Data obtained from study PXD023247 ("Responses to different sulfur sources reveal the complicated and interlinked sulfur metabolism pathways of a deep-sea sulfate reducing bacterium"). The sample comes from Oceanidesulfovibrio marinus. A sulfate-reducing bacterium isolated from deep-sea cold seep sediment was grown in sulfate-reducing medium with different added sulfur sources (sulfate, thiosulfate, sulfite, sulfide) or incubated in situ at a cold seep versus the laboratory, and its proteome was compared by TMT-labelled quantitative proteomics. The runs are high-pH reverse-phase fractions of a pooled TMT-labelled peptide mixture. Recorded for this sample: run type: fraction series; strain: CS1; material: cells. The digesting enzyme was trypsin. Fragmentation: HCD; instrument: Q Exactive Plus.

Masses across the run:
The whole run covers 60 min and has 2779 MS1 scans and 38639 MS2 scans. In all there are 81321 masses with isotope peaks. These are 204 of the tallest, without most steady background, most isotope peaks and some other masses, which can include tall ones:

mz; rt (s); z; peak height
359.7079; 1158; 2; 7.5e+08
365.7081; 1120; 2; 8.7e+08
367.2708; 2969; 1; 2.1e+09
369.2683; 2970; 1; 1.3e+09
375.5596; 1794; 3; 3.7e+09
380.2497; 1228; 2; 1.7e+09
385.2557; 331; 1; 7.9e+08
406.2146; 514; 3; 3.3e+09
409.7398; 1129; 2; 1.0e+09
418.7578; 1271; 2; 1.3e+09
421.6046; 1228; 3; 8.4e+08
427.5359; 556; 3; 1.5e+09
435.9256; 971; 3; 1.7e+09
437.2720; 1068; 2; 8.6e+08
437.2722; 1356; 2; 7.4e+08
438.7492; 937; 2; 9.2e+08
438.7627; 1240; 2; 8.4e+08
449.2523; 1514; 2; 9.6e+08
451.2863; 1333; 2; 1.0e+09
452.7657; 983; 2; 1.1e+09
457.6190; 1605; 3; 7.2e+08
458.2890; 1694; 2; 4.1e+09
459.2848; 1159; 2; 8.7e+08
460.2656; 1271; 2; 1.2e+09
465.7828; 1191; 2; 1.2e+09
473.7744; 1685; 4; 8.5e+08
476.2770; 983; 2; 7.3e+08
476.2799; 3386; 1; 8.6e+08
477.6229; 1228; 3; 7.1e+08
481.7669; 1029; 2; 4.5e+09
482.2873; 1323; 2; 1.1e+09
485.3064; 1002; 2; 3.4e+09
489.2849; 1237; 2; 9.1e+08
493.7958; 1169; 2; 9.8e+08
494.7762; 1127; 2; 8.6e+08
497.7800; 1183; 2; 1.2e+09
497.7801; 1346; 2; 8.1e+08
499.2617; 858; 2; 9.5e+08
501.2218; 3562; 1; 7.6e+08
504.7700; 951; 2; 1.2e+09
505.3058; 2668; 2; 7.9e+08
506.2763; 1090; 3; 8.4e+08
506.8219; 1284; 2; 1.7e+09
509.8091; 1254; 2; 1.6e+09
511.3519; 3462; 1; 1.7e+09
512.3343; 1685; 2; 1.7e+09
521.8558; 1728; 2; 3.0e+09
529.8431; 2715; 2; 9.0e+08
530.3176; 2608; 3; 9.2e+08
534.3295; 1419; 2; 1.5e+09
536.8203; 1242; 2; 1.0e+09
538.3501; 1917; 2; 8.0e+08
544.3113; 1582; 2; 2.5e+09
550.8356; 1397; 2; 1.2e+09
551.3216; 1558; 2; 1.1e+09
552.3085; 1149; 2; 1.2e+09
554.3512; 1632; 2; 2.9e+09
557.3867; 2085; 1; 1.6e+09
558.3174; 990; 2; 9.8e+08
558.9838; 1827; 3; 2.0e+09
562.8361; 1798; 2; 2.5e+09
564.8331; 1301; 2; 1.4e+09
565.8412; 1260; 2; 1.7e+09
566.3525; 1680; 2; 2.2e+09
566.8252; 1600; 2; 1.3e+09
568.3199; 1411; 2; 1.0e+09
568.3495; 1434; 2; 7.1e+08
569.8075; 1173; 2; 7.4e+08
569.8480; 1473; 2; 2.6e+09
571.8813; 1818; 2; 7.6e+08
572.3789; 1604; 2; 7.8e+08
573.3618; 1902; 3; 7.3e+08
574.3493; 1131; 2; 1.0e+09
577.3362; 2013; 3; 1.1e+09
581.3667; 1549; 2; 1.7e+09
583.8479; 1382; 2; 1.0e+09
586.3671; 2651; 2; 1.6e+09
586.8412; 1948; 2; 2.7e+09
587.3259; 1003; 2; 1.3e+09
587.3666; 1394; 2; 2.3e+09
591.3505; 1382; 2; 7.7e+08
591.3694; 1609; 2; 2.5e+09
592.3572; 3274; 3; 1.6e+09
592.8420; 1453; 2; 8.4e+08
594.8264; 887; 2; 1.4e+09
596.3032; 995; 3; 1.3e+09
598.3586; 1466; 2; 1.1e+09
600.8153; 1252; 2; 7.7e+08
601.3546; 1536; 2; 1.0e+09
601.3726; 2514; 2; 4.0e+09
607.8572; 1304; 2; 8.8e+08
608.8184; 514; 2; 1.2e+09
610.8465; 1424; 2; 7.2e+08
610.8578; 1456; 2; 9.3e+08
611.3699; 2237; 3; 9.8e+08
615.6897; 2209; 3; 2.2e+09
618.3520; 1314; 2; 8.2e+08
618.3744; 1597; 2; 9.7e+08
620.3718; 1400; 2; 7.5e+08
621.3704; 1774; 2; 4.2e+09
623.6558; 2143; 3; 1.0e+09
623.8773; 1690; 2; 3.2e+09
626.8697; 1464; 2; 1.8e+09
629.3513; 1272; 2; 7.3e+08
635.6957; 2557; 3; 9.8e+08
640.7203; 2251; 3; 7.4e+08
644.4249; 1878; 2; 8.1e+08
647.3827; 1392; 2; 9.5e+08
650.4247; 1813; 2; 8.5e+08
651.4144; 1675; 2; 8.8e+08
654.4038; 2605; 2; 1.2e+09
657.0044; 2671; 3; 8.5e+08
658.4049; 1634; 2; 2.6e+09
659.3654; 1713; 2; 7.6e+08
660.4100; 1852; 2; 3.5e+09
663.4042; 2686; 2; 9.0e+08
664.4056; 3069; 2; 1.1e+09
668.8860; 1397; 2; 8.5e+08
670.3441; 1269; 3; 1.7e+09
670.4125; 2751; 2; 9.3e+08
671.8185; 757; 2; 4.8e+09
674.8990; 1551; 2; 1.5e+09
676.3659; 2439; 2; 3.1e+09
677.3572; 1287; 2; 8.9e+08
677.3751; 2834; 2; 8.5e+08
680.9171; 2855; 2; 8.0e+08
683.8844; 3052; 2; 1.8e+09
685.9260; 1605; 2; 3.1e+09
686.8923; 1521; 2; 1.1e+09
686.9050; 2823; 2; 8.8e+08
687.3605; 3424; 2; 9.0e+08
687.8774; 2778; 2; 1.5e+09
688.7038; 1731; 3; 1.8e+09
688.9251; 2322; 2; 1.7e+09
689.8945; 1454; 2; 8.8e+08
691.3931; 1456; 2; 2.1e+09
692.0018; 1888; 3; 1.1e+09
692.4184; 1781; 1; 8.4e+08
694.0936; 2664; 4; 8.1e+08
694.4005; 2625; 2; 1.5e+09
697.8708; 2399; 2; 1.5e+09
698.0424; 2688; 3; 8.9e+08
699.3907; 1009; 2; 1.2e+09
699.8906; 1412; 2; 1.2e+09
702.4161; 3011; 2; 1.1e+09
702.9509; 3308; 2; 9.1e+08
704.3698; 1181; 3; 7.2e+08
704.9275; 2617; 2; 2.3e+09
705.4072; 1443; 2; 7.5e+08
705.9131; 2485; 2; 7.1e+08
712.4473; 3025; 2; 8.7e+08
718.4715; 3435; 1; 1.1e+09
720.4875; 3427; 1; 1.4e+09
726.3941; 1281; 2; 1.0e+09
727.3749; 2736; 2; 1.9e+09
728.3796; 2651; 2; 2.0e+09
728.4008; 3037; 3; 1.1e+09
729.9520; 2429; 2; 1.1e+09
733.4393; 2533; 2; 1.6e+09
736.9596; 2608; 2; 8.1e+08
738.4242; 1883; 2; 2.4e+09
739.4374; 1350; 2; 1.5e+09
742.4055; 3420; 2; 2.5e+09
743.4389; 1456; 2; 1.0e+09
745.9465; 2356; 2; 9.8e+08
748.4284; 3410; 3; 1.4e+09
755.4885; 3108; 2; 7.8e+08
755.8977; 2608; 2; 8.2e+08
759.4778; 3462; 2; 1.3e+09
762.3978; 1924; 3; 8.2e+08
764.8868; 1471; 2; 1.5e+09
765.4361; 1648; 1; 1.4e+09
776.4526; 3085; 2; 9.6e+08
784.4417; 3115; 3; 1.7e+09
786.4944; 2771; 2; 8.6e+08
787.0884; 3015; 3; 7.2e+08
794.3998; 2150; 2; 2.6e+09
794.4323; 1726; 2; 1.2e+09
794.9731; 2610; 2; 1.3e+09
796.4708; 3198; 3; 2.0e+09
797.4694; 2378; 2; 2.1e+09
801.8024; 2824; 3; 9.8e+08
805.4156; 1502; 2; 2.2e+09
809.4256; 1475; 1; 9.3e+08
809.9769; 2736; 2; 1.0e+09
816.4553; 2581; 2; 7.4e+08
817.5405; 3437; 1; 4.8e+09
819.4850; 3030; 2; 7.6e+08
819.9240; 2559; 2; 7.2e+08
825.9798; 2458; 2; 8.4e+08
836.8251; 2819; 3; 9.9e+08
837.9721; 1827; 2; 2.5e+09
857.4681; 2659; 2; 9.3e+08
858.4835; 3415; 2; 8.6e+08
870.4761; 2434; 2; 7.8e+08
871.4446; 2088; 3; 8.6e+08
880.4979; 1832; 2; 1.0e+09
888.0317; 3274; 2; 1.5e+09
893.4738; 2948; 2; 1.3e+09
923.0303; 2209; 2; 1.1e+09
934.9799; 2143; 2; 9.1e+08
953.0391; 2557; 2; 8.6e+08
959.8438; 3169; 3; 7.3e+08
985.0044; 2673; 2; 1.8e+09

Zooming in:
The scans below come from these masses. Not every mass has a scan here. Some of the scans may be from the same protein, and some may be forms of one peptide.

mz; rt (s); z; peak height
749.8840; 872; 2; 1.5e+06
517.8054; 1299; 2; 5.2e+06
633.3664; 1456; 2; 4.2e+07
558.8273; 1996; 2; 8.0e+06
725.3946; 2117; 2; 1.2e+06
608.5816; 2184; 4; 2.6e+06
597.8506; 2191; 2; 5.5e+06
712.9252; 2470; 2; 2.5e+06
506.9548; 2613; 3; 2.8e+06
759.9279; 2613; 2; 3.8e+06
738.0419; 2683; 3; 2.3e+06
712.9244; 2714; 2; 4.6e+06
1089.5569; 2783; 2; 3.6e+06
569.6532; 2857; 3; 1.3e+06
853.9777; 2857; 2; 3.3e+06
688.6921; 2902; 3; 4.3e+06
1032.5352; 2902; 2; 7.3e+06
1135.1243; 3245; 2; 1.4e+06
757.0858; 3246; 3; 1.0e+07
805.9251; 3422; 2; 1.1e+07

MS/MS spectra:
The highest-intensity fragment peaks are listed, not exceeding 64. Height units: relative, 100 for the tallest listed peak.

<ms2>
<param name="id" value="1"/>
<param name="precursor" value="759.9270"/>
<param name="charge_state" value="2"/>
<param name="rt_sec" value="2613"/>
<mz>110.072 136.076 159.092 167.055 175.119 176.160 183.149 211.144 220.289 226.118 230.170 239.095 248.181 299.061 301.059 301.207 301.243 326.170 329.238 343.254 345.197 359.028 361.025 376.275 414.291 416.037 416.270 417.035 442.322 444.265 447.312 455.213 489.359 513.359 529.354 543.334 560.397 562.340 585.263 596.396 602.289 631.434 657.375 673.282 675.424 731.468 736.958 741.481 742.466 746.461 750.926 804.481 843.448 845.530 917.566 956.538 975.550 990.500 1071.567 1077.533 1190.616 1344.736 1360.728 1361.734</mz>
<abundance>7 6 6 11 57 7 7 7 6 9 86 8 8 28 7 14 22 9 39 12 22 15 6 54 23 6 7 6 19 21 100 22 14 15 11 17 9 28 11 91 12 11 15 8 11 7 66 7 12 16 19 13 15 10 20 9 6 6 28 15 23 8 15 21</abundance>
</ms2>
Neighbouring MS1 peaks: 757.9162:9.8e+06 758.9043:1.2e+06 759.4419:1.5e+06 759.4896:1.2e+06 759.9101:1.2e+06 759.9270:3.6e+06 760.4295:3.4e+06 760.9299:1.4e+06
Plausible peptides:
- [+229.1629]-VLSFAGLPQSDR [0.99]
Fragment annotation:
m/z 175.119: y1
m/z 230.170: intact tag
m/z 301.243: a1
m/z 329.238: b1
m/z 442.322: b2
m/z 529.354: b3
m/z 585.263: y5-NH3
m/z 602.289: y5
m/z 750.926: parent-H2O(2+)
m/z 804.481: b6
m/z 917.566: b7
m/z 990.500: y9
m/z 1077.533: y10
m/z 1190.616: y11
m/z 1344.736: b11

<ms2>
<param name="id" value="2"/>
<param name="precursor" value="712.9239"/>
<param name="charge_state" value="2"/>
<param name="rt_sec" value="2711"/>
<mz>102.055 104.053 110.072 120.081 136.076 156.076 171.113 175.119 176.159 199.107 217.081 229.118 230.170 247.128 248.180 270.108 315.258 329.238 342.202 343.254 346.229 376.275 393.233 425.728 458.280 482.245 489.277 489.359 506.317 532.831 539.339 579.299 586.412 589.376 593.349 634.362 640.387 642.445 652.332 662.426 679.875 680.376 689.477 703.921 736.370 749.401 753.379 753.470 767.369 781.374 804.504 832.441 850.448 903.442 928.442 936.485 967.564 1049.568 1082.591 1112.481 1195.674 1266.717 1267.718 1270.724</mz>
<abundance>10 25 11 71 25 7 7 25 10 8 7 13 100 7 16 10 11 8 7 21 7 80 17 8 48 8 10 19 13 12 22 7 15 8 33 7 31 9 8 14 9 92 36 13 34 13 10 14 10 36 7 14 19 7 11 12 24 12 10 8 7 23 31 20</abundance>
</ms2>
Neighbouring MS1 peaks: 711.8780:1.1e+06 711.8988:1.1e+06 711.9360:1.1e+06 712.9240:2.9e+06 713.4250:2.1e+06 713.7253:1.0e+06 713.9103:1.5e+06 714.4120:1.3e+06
Plausible peptides:
- [+229.1629]-LDYN[+0.9840]SLLK[+229.1629] [0.99]
Fragment annotation:
m/z 136.076: imm Y
m/z 230.170: intact tag
m/z 315.258: a1
m/z 343.254: b1
m/z 376.275: y1
m/z 458.280: b2
m/z 489.359: y2
m/z 593.349: a3
m/z 689.477: y4
m/z 703.921: parent-H2O(2+)
m/z 736.370: b4
m/z 804.504: y5
m/z 936.485: b6
m/z 967.564: y6
m/z 1049.568: b7
m/z 1082.591: y7

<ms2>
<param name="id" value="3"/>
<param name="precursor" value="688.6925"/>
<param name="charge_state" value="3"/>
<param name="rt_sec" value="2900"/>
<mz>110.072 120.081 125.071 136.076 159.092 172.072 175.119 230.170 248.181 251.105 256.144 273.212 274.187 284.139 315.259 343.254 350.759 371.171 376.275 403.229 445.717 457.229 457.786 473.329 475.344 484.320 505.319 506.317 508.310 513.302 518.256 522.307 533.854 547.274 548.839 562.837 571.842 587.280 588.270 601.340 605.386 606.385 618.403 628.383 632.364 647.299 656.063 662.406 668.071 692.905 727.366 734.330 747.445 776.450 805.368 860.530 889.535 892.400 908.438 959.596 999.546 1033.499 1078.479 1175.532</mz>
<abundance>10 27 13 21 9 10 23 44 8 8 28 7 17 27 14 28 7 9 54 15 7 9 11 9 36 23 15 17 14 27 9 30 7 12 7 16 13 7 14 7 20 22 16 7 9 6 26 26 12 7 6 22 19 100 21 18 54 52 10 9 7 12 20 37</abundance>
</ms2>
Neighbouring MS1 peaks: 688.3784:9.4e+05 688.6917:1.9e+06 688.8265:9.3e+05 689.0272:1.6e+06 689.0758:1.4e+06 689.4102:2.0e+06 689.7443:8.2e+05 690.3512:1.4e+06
Plausible peptides:
- [+229.1629]-IYVGNLPWSASEDEVR [0.99]
Fragment annotation:
m/z 136.076: imm Y
m/z 159.092: imm W
m/z 172.072: internal GN
m/z 175.119: y1
m/z 230.170: intact tag
m/z 256.144: internal PW-CO
m/z 274.187: y2
m/z 284.139: internal PW
m/z 315.259: a1
m/z 343.254: b1
m/z 371.171: internal PWS
m/z 403.229: y3
m/z 506.317: b2
m/z 518.256: y4
m/z 588.270: y10(2+)
m/z 605.386: b3
m/z 647.299: y5
m/z 662.406: b4
m/z 734.330: y6
m/z 776.450: b5
m/z 805.368: y7
m/z 889.535: b6
m/z 892.400: y8
m/z 1078.479: y9
m/z 1175.532: y10

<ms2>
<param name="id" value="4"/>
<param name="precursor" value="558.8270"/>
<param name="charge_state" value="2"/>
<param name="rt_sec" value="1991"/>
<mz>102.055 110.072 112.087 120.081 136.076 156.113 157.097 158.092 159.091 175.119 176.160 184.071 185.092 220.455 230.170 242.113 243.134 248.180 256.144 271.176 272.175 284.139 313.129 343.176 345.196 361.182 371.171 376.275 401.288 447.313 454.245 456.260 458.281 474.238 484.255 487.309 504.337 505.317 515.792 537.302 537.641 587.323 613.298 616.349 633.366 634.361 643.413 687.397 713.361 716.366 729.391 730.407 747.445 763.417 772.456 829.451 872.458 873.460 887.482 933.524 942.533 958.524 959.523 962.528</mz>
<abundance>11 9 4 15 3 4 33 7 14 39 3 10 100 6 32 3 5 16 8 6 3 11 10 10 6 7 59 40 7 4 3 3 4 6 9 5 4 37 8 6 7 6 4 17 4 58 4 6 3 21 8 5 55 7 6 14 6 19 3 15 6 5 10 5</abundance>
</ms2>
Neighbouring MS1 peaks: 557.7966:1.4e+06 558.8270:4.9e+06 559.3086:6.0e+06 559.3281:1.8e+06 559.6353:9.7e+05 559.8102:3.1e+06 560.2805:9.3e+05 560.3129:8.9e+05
Plausible peptides:
- [+229.1629]-DEIEILR [0.90]
Fragment annotation:
m/z 102.055: imm E
m/z 112.087: imm R-NH3
m/z 158.092: y1-NH3
m/z 175.119: y1
m/z 230.170: intact tag
m/z 271.176: y2-NH3
m/z 345.196: b1
m/z 401.288: y3
m/z 474.238: b2
m/z 587.323: b3
m/z 643.413: y5
m/z 716.366: b4
m/z 772.456: y6
m/z 829.451: b5
m/z 942.533: b6

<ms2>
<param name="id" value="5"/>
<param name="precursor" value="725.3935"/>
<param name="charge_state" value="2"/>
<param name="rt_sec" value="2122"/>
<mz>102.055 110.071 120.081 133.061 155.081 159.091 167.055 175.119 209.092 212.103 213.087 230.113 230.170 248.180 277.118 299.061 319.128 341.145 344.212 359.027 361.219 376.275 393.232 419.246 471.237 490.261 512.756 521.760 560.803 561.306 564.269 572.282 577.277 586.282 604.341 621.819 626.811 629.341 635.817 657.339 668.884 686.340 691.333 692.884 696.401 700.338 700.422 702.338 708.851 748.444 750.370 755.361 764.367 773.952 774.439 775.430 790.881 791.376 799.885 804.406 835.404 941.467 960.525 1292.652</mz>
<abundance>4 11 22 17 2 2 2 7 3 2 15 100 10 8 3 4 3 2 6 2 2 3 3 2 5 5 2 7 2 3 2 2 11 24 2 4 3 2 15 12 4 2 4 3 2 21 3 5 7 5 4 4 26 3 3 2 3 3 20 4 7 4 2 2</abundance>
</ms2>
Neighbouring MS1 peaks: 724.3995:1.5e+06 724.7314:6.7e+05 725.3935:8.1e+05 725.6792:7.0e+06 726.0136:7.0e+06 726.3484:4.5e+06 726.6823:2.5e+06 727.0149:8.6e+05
Plausible peptides:
- [+229.1629]-LIEYDPESVR [0.45]
Fragment annotation:
m/z 102.055: imm E
m/z 175.119: y1
m/z 230.170: intact tag
m/z 361.219: y3
m/z 490.261: y4
m/z 702.338: y6
m/z 748.444: b4
m/z 960.525: b6

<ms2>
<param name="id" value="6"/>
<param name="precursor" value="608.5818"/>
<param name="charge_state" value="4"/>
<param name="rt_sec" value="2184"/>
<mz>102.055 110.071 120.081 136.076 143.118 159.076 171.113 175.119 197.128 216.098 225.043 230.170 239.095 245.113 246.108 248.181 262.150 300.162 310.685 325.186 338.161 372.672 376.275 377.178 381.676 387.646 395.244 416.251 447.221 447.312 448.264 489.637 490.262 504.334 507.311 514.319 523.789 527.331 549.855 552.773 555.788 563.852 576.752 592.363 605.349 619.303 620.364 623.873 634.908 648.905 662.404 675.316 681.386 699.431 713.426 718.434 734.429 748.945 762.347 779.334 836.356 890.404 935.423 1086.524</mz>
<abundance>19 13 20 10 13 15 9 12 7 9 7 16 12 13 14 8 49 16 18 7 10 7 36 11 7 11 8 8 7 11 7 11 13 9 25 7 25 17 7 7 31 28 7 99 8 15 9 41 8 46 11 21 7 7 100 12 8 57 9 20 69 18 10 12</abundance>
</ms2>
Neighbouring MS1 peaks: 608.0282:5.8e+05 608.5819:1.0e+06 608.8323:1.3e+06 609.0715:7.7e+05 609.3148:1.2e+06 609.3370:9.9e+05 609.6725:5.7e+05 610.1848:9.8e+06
Plausible peptides:
- [+229.1629]-K[+229.1629]PNSAGIGLEAVGC[+57.0215]ELDSR [0.99]
Fragment annotation:
m/z 102.055: imm E
m/z 143.118: internal GI-CO
m/z 159.076: internal SA
m/z 171.113: internal GI
m/z 175.119: y1
m/z 216.098: internal SAG
m/z 230.170: intact tag
m/z 262.150: y2
m/z 377.178: y3
m/z 490.262: y4
m/z 507.311: b6(2+)
m/z 563.852: b7(2+)
m/z 592.363: b8(2+)
m/z 619.303: y5
m/z 648.905: b9(2+)
m/z 713.426: b10(2+)
m/z 748.945: b11(2+)
m/z 779.334: y6
m/z 836.356: y7
m/z 935.423: y8

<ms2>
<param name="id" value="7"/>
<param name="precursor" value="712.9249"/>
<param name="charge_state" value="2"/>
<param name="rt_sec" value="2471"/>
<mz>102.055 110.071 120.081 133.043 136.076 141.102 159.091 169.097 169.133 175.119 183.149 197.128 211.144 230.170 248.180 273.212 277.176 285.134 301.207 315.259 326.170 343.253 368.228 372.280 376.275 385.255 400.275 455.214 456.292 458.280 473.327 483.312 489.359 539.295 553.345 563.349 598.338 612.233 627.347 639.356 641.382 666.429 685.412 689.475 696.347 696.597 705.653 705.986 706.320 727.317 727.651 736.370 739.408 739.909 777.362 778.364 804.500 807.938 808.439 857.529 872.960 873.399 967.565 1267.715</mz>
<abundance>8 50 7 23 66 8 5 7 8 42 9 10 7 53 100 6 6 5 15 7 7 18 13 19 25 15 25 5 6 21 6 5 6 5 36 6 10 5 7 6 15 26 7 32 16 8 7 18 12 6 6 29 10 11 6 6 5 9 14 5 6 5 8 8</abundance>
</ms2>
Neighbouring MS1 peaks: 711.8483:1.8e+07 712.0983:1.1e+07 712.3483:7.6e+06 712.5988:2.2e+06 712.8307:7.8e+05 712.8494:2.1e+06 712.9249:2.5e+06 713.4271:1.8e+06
The same precursor as scan 2, but 4 min earlier. Shared peaks include that scan's b1, b2, b4, y1, y2, y4, y5 and y6.
Plausible peptides:
- [+229.1629]-LDYN[+0.9840]SLLK[+229.1629] [0.99]
Fragment annotation:
m/z 136.076: imm Y
m/z 230.170: intact tag
m/z 315.259: a1
m/z 343.253: b1
m/z 376.275: y1
m/z 458.280: b2
m/z 489.359: y2
m/z 689.475: y4
m/z 736.370: b4
m/z 804.500: y5
m/z 967.565: y6

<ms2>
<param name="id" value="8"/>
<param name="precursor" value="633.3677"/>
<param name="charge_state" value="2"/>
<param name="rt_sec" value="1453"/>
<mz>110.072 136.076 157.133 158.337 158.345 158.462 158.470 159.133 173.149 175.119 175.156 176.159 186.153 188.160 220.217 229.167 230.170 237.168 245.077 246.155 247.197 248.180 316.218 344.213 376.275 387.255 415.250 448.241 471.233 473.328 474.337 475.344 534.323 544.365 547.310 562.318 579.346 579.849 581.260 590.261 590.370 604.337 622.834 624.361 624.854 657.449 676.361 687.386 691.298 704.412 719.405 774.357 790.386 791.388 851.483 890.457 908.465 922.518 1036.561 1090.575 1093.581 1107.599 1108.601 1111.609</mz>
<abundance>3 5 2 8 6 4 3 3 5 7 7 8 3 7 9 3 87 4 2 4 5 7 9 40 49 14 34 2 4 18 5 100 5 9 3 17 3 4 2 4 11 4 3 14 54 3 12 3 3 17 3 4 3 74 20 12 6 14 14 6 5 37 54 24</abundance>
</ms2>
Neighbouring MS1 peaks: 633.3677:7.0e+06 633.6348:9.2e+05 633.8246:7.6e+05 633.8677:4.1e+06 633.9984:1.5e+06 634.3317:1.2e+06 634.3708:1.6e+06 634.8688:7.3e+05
Plausible peptides:
- [+229.1629]-NAFNDVK[+229.1629] [0.99]
Fragment annotation:
m/z 230.170: intact tag
m/z 316.218: a1
m/z 344.213: b1
m/z 376.275: y1
m/z 387.255: a2
m/z 415.250: b2
m/z 475.344: y2
m/z 534.323: a3
m/z 562.318: b3
m/z 590.370: y3
m/z 624.361: parent-H2O(2+)
m/z 624.854: parent-NH3(2+)
m/z 676.361: b4
m/z 687.386: y4-NH3
m/z 704.412: y4
m/z 774.357: b5-NH3
m/z 791.388: b5
m/z 851.483: y5
m/z 890.457: b6
m/z 922.518: y6

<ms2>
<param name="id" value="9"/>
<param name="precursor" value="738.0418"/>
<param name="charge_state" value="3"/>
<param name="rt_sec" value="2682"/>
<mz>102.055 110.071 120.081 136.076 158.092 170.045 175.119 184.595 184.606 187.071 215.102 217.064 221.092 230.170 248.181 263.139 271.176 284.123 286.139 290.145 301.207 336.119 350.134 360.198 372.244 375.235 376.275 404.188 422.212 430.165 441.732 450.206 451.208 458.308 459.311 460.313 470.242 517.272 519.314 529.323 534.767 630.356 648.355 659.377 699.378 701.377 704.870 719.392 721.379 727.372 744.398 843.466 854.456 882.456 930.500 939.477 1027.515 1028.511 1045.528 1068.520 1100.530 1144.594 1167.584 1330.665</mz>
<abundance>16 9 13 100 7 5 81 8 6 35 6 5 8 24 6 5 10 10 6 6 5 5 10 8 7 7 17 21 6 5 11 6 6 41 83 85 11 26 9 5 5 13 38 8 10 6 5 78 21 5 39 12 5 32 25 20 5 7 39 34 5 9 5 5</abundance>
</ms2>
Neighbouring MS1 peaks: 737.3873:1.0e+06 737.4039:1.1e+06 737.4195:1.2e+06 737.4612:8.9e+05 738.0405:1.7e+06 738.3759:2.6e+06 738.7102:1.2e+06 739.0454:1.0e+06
Plausible peptides:
- [+229.1629]-AAFEAYGEVN[+0.9840]SVNLINDR [0.99]
Fragment annotation:
m/z 102.055: imm E
m/z 120.081: imm F
m/z 136.076: imm Y
m/z 158.092: y1-NH3
m/z 175.119: y1
m/z 187.071: internal GE
m/z 215.102: internal VN[+0.9840]
m/z 221.092: internal YG
m/z 230.170: intact tag
m/z 286.139: internal GEV
m/z 290.145: y2
m/z 301.207: b1
m/z 350.134: internal YGE
m/z 372.244: b2
m/z 404.188: y3
m/z 517.272: y4
m/z 519.314: b3
m/z 630.356: y5
m/z 648.355: b4
m/z 701.377: b5-H2O
m/z 719.392: b5
m/z 727.372: y6-NH3
m/z 744.398: y6
m/z 843.466: y7
m/z 854.456: a6
m/z 882.456: b6
m/z 930.500: y8
m/z 939.477: b7
m/z 1027.515: y9-H2O
m/z 1045.528: y9
m/z 1068.520: b8
m/z 1144.594: y10
m/z 1167.584: b9
m/z 1330.665: y12

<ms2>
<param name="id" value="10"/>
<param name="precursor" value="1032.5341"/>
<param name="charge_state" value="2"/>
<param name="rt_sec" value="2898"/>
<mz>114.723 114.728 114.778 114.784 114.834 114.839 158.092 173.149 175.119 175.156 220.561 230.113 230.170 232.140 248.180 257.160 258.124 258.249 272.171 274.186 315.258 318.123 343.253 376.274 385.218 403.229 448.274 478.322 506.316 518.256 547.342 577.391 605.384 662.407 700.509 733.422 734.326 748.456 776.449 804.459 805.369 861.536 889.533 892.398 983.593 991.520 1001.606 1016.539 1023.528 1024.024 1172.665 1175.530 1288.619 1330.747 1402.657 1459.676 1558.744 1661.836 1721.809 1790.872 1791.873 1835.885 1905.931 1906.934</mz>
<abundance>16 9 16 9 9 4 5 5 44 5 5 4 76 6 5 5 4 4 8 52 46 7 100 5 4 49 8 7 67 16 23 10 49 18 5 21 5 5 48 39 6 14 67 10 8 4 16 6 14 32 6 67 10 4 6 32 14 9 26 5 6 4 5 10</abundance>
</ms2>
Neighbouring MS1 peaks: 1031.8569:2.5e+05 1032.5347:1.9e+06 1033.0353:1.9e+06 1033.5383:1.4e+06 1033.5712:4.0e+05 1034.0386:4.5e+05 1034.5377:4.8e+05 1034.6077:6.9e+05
Same neutral mass as scan 3, at another charge and at about the same time. The peaks in common include scan 3's y1, y2, y3, y4, y6, y7, y8 and y10.
Plausible peptides:
- [+229.1629]-IYVGNLPWSASEDEVR [0.99]
Fragment annotation:
m/z 158.092: y1-NH3
m/z 175.119: y1
m/z 230.170: intact tag
m/z 257.160: y2-NH3
m/z 274.186: y2
m/z 315.258: a1
m/z 343.253: b1
m/z 385.218: y3-H2O
m/z 403.229: y3
m/z 478.322: a2
m/z 506.316: b2
m/z 518.256: y4
m/z 577.391: a3
m/z 605.384: b3
m/z 662.407: b4
m/z 734.326: y6
m/z 748.456: a5
m/z 776.449: b5
m/z 805.369: y7
m/z 861.536: a6
m/z 889.533: b6
m/z 892.398: y8
m/z 1023.528: parent-H2O(2+)
m/z 1024.024: parent-NH3(2+)
m/z 1172.665: b8
m/z 1175.530: y10
m/z 1288.619: y11
m/z 1402.657: y12
m/z 1459.676: y13
m/z 1558.744: y14
m/z 1661.836: b13
m/z 1721.809: y15
m/z 1790.872: b14
m/z 1791.873: b14 isotope

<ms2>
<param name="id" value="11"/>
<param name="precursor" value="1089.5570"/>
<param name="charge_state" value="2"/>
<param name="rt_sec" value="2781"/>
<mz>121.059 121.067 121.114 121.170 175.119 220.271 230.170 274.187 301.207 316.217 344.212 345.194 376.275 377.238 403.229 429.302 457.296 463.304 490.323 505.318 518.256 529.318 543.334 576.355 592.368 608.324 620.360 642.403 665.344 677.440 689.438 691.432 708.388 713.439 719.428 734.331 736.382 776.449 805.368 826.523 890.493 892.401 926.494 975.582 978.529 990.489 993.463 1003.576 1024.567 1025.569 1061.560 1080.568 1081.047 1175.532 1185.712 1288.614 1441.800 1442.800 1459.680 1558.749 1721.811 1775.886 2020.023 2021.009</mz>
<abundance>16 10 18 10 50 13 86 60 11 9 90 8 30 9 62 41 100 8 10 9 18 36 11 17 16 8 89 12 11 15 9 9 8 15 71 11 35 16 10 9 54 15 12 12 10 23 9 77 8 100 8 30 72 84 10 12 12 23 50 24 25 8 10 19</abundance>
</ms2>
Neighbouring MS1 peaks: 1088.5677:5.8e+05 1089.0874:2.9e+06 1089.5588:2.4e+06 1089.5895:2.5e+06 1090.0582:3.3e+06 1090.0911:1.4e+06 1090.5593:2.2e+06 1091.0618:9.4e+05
Relative to scan 3, this peptide measures about 114.04 Da heavier. Recurring here: that scan's y1, y2, y3, y4, y6, y7, y8 and y10. Moved by the same mass: that scan's b1 to 457.296 (b2 here), b2 to 620.360 (b3 here), b3 to 719.428 (b4 here), b4 to 776.449 (b5 here), b5 to 890.493 (b6 here).
Plausible peptides:
- [+229.1629]-NIYVGNLPWSASEDEVR [0.99]
Fragment annotation:
m/z 175.119: y1
m/z 230.170: intact tag
m/z 274.187: y2
m/z 316.217: a1
m/z 344.212: b1
m/z 403.229: y3
m/z 429.302: a2
m/z 457.296: b2
m/z 518.256: y4
m/z 592.368: a3
m/z 620.360: b3
m/z 691.432: a4
m/z 719.428: b4
m/z 734.331: y6
m/z 776.449: b5
m/z 805.368: y7
m/z 890.493: b6
m/z 892.401: y8
m/z 975.582: a7
m/z 1003.576: b7
m/z 1081.047: parent-NH3(2+)
m/z 1175.532: y10
m/z 1288.614: y11
m/z 1459.680: y13
m/z 1558.749: y14
m/z 1721.811: y15
m/z 1775.886: b14
Likely also present: [+229.1629]-GSSFGAPC[+57.0215]PGEVLLAEK[+229.1629] (2+, m/z 1089.09): y1 376.275, y2 505.318, y3 576.355, b4 608.324, b5 665.344, y4 689.438, b6 736.382, b8 993.463, y11 1441.800

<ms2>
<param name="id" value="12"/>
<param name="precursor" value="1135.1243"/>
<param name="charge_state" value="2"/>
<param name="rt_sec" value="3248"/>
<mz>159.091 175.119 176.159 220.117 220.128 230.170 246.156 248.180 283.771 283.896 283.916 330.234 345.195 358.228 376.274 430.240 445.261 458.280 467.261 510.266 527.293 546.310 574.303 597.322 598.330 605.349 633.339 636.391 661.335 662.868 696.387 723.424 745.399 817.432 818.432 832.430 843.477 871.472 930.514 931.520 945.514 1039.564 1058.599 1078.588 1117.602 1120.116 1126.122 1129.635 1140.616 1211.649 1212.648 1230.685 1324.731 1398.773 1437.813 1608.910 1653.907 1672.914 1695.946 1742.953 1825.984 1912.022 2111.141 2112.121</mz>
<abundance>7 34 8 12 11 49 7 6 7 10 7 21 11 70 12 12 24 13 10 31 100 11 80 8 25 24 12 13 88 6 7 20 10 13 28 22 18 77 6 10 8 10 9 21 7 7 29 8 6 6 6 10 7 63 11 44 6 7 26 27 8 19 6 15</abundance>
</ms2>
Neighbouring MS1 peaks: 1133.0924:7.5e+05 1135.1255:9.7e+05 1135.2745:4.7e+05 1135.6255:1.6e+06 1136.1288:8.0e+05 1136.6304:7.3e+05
Plausible peptides:
- [+229.1629]-QSESPLPATALLSFAPPSAR [0.99]
Fragment annotation:
m/z 175.119: y1
m/z 230.170: intact tag
m/z 246.156: y2
m/z 330.234: a1
m/z 358.228: b1
m/z 430.240: y4
m/z 445.261: b2
m/z 510.266: y5-NH3
m/z 527.293: y5
m/z 546.310: a3
m/z 574.303: b3
m/z 598.330: y6
m/z 633.339: a4
m/z 661.335: b4
m/z 745.399: y7
m/z 832.430: y8
m/z 843.477: a6
m/z 871.472: b6
m/z 945.514: y9
m/z 1039.564: b8
m/z 1058.599: y10
m/z 1126.122: parent-H2O(2+)
m/z 1129.635: y11
m/z 1140.616: b9
m/z 1211.649: b10
m/z 1212.648: b10 isotope
m/z 1230.685: y12
m/z 1324.731: b11
m/z 1398.773: y14
m/z 1437.813: b12
m/z 1608.910: y16
m/z 1653.907: b14-H2O
m/z 1695.946: y17
m/z 1742.953: b15
m/z 1912.022: y19

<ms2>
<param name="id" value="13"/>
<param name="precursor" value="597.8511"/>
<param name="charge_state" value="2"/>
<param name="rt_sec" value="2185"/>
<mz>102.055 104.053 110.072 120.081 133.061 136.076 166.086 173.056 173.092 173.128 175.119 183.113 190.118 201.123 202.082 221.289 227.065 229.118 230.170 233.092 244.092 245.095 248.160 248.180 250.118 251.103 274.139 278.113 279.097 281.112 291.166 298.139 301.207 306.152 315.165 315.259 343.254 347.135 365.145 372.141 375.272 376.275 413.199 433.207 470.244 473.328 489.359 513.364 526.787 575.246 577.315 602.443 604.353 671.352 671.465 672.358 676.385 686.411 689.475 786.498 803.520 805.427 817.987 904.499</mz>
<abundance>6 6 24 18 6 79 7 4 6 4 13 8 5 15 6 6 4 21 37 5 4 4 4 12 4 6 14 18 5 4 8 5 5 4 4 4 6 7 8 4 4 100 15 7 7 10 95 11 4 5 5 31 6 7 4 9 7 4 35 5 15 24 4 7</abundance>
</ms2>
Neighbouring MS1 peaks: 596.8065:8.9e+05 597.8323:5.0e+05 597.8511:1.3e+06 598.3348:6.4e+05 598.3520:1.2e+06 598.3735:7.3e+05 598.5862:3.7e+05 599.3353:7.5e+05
Against scan 2, the neutral mass is about 230.15 Da lighter. Recurring here: scan 2's y1, y2 and y4.
Plausible peptides:
- LDYNSLLK[+229.1629] [0.99]
Fragment annotation:
m/z 136.076: imm Y
m/z 201.123: a2
m/z 202.082: internal NS
m/z 229.118: b2
m/z 230.170: intact tag
m/z 250.118: internal YN-CO
m/z 251.103: internal DY-CO
m/z 278.113: internal YN
m/z 279.097: internal DY
m/z 315.165: internal NSL
m/z 347.135: internal YNS-H2O
m/z 365.145: internal YNS
m/z 376.275: y1
m/z 489.359: y2
m/z 575.246: b5-H2O
m/z 602.443: y3
m/z 671.465: y4-H2O
m/z 689.475: y4
m/z 786.498: y5-NH3
m/z 803.520: y5

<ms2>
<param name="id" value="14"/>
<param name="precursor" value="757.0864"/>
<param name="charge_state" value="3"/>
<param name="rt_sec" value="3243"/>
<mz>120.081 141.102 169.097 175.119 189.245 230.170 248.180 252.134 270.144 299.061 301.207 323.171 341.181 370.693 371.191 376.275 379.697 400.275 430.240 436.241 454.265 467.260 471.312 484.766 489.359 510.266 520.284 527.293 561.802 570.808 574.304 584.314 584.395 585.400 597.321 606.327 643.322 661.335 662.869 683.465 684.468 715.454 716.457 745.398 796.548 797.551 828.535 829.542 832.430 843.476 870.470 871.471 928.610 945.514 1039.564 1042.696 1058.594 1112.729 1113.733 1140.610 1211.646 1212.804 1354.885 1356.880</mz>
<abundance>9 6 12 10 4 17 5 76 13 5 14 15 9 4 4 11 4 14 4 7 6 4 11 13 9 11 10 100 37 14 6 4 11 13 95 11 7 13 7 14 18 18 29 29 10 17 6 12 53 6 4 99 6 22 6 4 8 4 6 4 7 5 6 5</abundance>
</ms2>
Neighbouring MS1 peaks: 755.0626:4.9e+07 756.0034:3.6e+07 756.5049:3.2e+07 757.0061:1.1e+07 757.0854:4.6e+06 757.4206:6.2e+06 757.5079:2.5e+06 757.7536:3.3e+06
The same neutral mass as scan 12, in a different charge state and at about the same time. Recurring here: that scan's b10, y1, y4, y5, y7, y8, y9 and y10.
Plausible peptides:
- [+229.1629]-QSESPLPATALLSFAPPSAR [0.99]
Fragment annotation:
m/z 120.081: imm F
m/z 175.119: y1
m/z 230.170: intact tag
m/z 252.134: internal PAT-H2O
m/z 270.144: internal PAT
m/z 341.181: internal PATA
m/z 430.240: y4
m/z 454.265: internal PATAL
m/z 510.266: y5-NH3
m/z 527.293: y5
m/z 574.304: b3
m/z 643.322: b4-H2O
m/z 661.335: b4
m/z 745.398: y7
m/z 832.430: y8
m/z 843.476: a6
m/z 871.471: b6
m/z 945.514: y9
m/z 1039.564: b8
m/z 1058.594: y10
m/z 1140.610: b9
m/z 1211.646: b10
Likely also present: [+229.1629]-AVALVLPELK[+229.1629] (2+, m/z 756.00): y1 376.275, b2 400.275, b3 471.312, y2 489.359, b4 584.395, b5 683.465, y4 715.454, b6 796.548, y5 828.535

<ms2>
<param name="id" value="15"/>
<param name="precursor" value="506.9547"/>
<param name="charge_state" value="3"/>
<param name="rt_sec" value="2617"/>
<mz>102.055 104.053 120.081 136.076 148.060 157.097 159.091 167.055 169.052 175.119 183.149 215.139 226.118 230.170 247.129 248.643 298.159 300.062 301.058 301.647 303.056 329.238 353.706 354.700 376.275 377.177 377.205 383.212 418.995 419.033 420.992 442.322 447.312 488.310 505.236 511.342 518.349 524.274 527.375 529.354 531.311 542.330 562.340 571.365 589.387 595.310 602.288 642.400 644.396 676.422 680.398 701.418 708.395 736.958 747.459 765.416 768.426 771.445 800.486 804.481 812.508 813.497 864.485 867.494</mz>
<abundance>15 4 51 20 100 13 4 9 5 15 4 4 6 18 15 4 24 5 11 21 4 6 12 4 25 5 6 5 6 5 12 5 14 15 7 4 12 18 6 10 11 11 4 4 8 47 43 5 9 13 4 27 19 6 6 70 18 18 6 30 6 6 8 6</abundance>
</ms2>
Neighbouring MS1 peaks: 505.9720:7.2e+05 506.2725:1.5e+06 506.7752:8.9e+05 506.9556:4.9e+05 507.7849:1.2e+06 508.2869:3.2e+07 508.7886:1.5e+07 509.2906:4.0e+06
The same neutral mass as scan 1, at another charge and at about the same time. The peaks in common include scan 1's b1, b2, b3, b6, y1 and y5.
Plausible peptides:
- [+229.1629]-VLSFAGLPQSDR [0.99]
Fragment annotation:
m/z 120.081: imm F
m/z 175.119: y1
m/z 230.170: intact tag
m/z 301.647: y5(2+)
m/z 329.238: b1
m/z 377.177: y3
m/z 442.322: b2
m/z 505.236: y4
m/z 511.342: b3-H2O
m/z 529.354: b3
m/z 602.288: y5
m/z 676.422: b4
m/z 747.459: b5
m/z 804.481: b6
Likely also present: [+229.1629]-M[+15.9949]FAIGVE (2+, m/z 506.27): y1 148.060, y2 247.129, b2 524.274, b3 595.310, b4 708.395, b5 765.416, b6 864.485

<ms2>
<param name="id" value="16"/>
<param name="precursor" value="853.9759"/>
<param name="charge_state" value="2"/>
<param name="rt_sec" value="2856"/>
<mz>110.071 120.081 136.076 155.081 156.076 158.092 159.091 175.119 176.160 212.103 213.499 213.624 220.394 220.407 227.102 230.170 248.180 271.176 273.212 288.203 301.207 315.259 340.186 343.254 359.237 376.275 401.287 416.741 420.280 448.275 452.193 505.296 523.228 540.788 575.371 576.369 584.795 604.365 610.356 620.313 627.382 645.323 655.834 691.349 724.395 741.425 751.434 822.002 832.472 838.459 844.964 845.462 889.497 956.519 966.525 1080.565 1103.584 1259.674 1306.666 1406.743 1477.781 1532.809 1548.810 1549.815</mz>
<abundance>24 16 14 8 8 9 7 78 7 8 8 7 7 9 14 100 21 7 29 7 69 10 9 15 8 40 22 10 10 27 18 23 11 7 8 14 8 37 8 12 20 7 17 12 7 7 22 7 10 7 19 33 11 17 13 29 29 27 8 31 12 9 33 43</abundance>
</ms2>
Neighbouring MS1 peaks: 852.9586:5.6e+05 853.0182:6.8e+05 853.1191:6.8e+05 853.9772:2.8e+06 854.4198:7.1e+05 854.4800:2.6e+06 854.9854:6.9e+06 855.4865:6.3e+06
Plausible peptides:
- [+229.1629]-AFGVFSQNPELLR [0.99]
Fragment annotation:
m/z 120.081: imm F
m/z 158.092: y1-NH3
m/z 175.119: y1
m/z 212.103: internal NP
m/z 227.102: internal PE
m/z 230.170: intact tag
m/z 271.176: y2-NH3
m/z 273.212: a1
m/z 288.203: y2
m/z 301.207: b1
m/z 340.186: internal PEL
m/z 401.287: y3
m/z 420.280: a2
m/z 448.275: b2
m/z 505.296: b3
m/z 576.369: a4
m/z 604.365: b4
m/z 610.356: y5-NH3
m/z 627.382: y5
m/z 724.395: y6-NH3
m/z 741.425: y6
m/z 751.434: b5
m/z 838.459: b6
m/z 844.964: parent-H2O(2+)
m/z 845.462: parent-NH3(2+)
m/z 956.519: y8
m/z 966.525: b7
m/z 1080.565: b8
m/z 1103.584: y9
m/z 1259.674: y11
m/z 1306.666: b10
m/z 1406.743: y12

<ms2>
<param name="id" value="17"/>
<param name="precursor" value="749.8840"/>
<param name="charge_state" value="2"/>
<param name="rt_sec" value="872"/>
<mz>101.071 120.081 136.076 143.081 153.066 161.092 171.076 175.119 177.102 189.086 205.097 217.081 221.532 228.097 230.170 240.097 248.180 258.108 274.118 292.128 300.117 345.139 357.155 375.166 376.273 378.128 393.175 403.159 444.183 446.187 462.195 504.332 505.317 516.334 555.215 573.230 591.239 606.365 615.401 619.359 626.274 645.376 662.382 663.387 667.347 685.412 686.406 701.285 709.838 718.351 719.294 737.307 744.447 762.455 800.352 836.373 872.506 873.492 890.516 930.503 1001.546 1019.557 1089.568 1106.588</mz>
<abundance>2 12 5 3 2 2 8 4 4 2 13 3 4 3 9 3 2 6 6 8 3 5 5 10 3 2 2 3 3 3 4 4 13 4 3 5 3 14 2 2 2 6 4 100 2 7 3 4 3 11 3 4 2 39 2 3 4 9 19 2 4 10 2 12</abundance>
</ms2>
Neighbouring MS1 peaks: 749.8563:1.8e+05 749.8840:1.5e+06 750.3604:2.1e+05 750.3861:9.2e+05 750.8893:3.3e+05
Plausible peptides:
- FGSTSEQVGTK[+229.1629]E [0.99]
Fragment annotation:
m/z 101.071: imm Q
m/z 120.081: imm F
m/z 161.092: internal ST-CO
m/z 171.076: internal ST-H2O
m/z 177.102: a2
m/z 189.086: internal ST
m/z 205.097: b2
m/z 217.081: internal SE
m/z 230.170: intact tag
m/z 240.097: internal EQ-H2O
m/z 258.108: internal EQ
m/z 274.118: b3-H2O
m/z 292.128: b3
m/z 345.139: internal SEQ
m/z 375.166: b4-H2O
m/z 393.175: b4
m/z 446.187: internal TSEQ
m/z 462.195: b5-H2O
m/z 505.317: y2
m/z 516.334: internal GTK[+229.1629]
m/z 591.239: b6-H2O
m/z 606.365: y3
m/z 615.401: internal VGTK[+229.1629]
m/z 645.376: y4-H2O
m/z 663.387: y4
m/z 667.347: b11-H2O(2+)
m/z 719.294: b7-H2O
m/z 737.307: b7
m/z 744.447: y5-H2O
m/z 762.455: y5
m/z 836.373: b8
m/z 872.506: y6-H2O
m/z 873.492: y6-NH3
m/z 890.516: y6
m/z 1001.546: y7-H2O
m/z 1019.557: y7
m/z 1089.568: y8-NH3
m/z 1106.588: y8

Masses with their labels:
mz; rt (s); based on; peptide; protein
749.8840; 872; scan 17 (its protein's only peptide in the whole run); FGSTSEQVGTK[+229.1629]E; Isoprenyl transferase (A0A6P1ZPG1) (rests on one peptide)
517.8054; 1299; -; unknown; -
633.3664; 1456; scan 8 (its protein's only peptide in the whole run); [+229.1629]-NAFNDVK[+229.1629]; Histidine kinase (A0A6P1ZKP8) (rests on one peptide)
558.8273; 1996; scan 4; [+229.1629]-DEIEILR; Cell division protein FtsX (A0A6P1ZL58)
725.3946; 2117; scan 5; [+229.1629]-LIEYDPESVR (only a guess); NAD(P)/FAD-dependent oxidoreductase (A0ABX6NKQ7), if the peptide is right
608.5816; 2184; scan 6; [+229.1629]-K[+229.1629]PNSAGIGLEAVGC[+57.0215]ELDSR; NAD(P)/FAD-dependent oxidoreductase (A0ABX6NKQ7)
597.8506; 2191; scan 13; LDYNSLLK[+229.1629]; Class I SAM-dependent methyltransferase (A0ABX6NHS8)
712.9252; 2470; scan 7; [+229.1629]-LDYN[+0.9840]SLLK[+229.1629]; Class I SAM-dependent methyltransferase (A0ABX6NHS8)
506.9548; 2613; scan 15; [+229.1629]-VLSFAGLPQSDR; GNAT family N-acetyltransferase (A0ABX6NLT7)
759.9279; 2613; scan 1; [+229.1629]-VLSFAGLPQSDR; GNAT family N-acetyltransferase (A0ABX6NLT7)
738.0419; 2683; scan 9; [+229.1629]-AAFEAYGEVN[+0.9840]SVNLINDR; RNA-binding protein (A0A6P1ZFQ6)
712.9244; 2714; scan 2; [+229.1629]-LDYN[+0.9840]SLLK[+229.1629]; Class I SAM-dependent methyltransferase (A0ABX6NHS8)
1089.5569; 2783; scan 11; [+229.1629]-NIYVGNLPWSASEDEVR; RNA-binding protein (A0A6P1ZFQ6)
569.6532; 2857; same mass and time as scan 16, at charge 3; [+229.1629]-AFGVFSQNPELLR; GNAT family N-acetyltransferase (A0ABX6NLT7)
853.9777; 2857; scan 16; [+229.1629]-AFGVFSQNPELLR; GNAT family N-acetyltransferase (A0ABX6NLT7)
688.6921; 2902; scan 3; [+229.1629]-IYVGNLPWSASEDEVR; RNA-binding protein (A0A6P1ZFQ6)
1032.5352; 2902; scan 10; [+229.1629]-IYVGNLPWSASEDEVR; RNA-binding protein (A0A6P1ZFQ6)
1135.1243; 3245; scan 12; [+229.1629]-QSESPLPATALLSFAPPSAR; Cell division protein FtsX (A0A6P1ZL58)
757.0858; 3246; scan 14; [+229.1629]-QSESPLPATALLSFAPPSAR; Cell division protein FtsX (A0A6P1ZL58)
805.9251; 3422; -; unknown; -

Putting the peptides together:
- Scans 1, 15 and 16: 2 peptides of GNAT family N-acetyltransferase (E8L03_01640, A0ABX6NLT7). These scans cover residues 445-456 and 490-502 of its 746 residues.
- Scans 3, 9, 10 and 11: 3 peptides of RNA-binding protein (DQK91_13565, A0A6P1ZFQ6). These scans cover residues 4-38 of its 87 residues.
- Scans 4, 12 and 14: 2 peptides of Cell division protein FtsX (DQK91_04040, A0A6P1ZL58). These scans cover residues 113-132 and 210-216 of its 297 residues.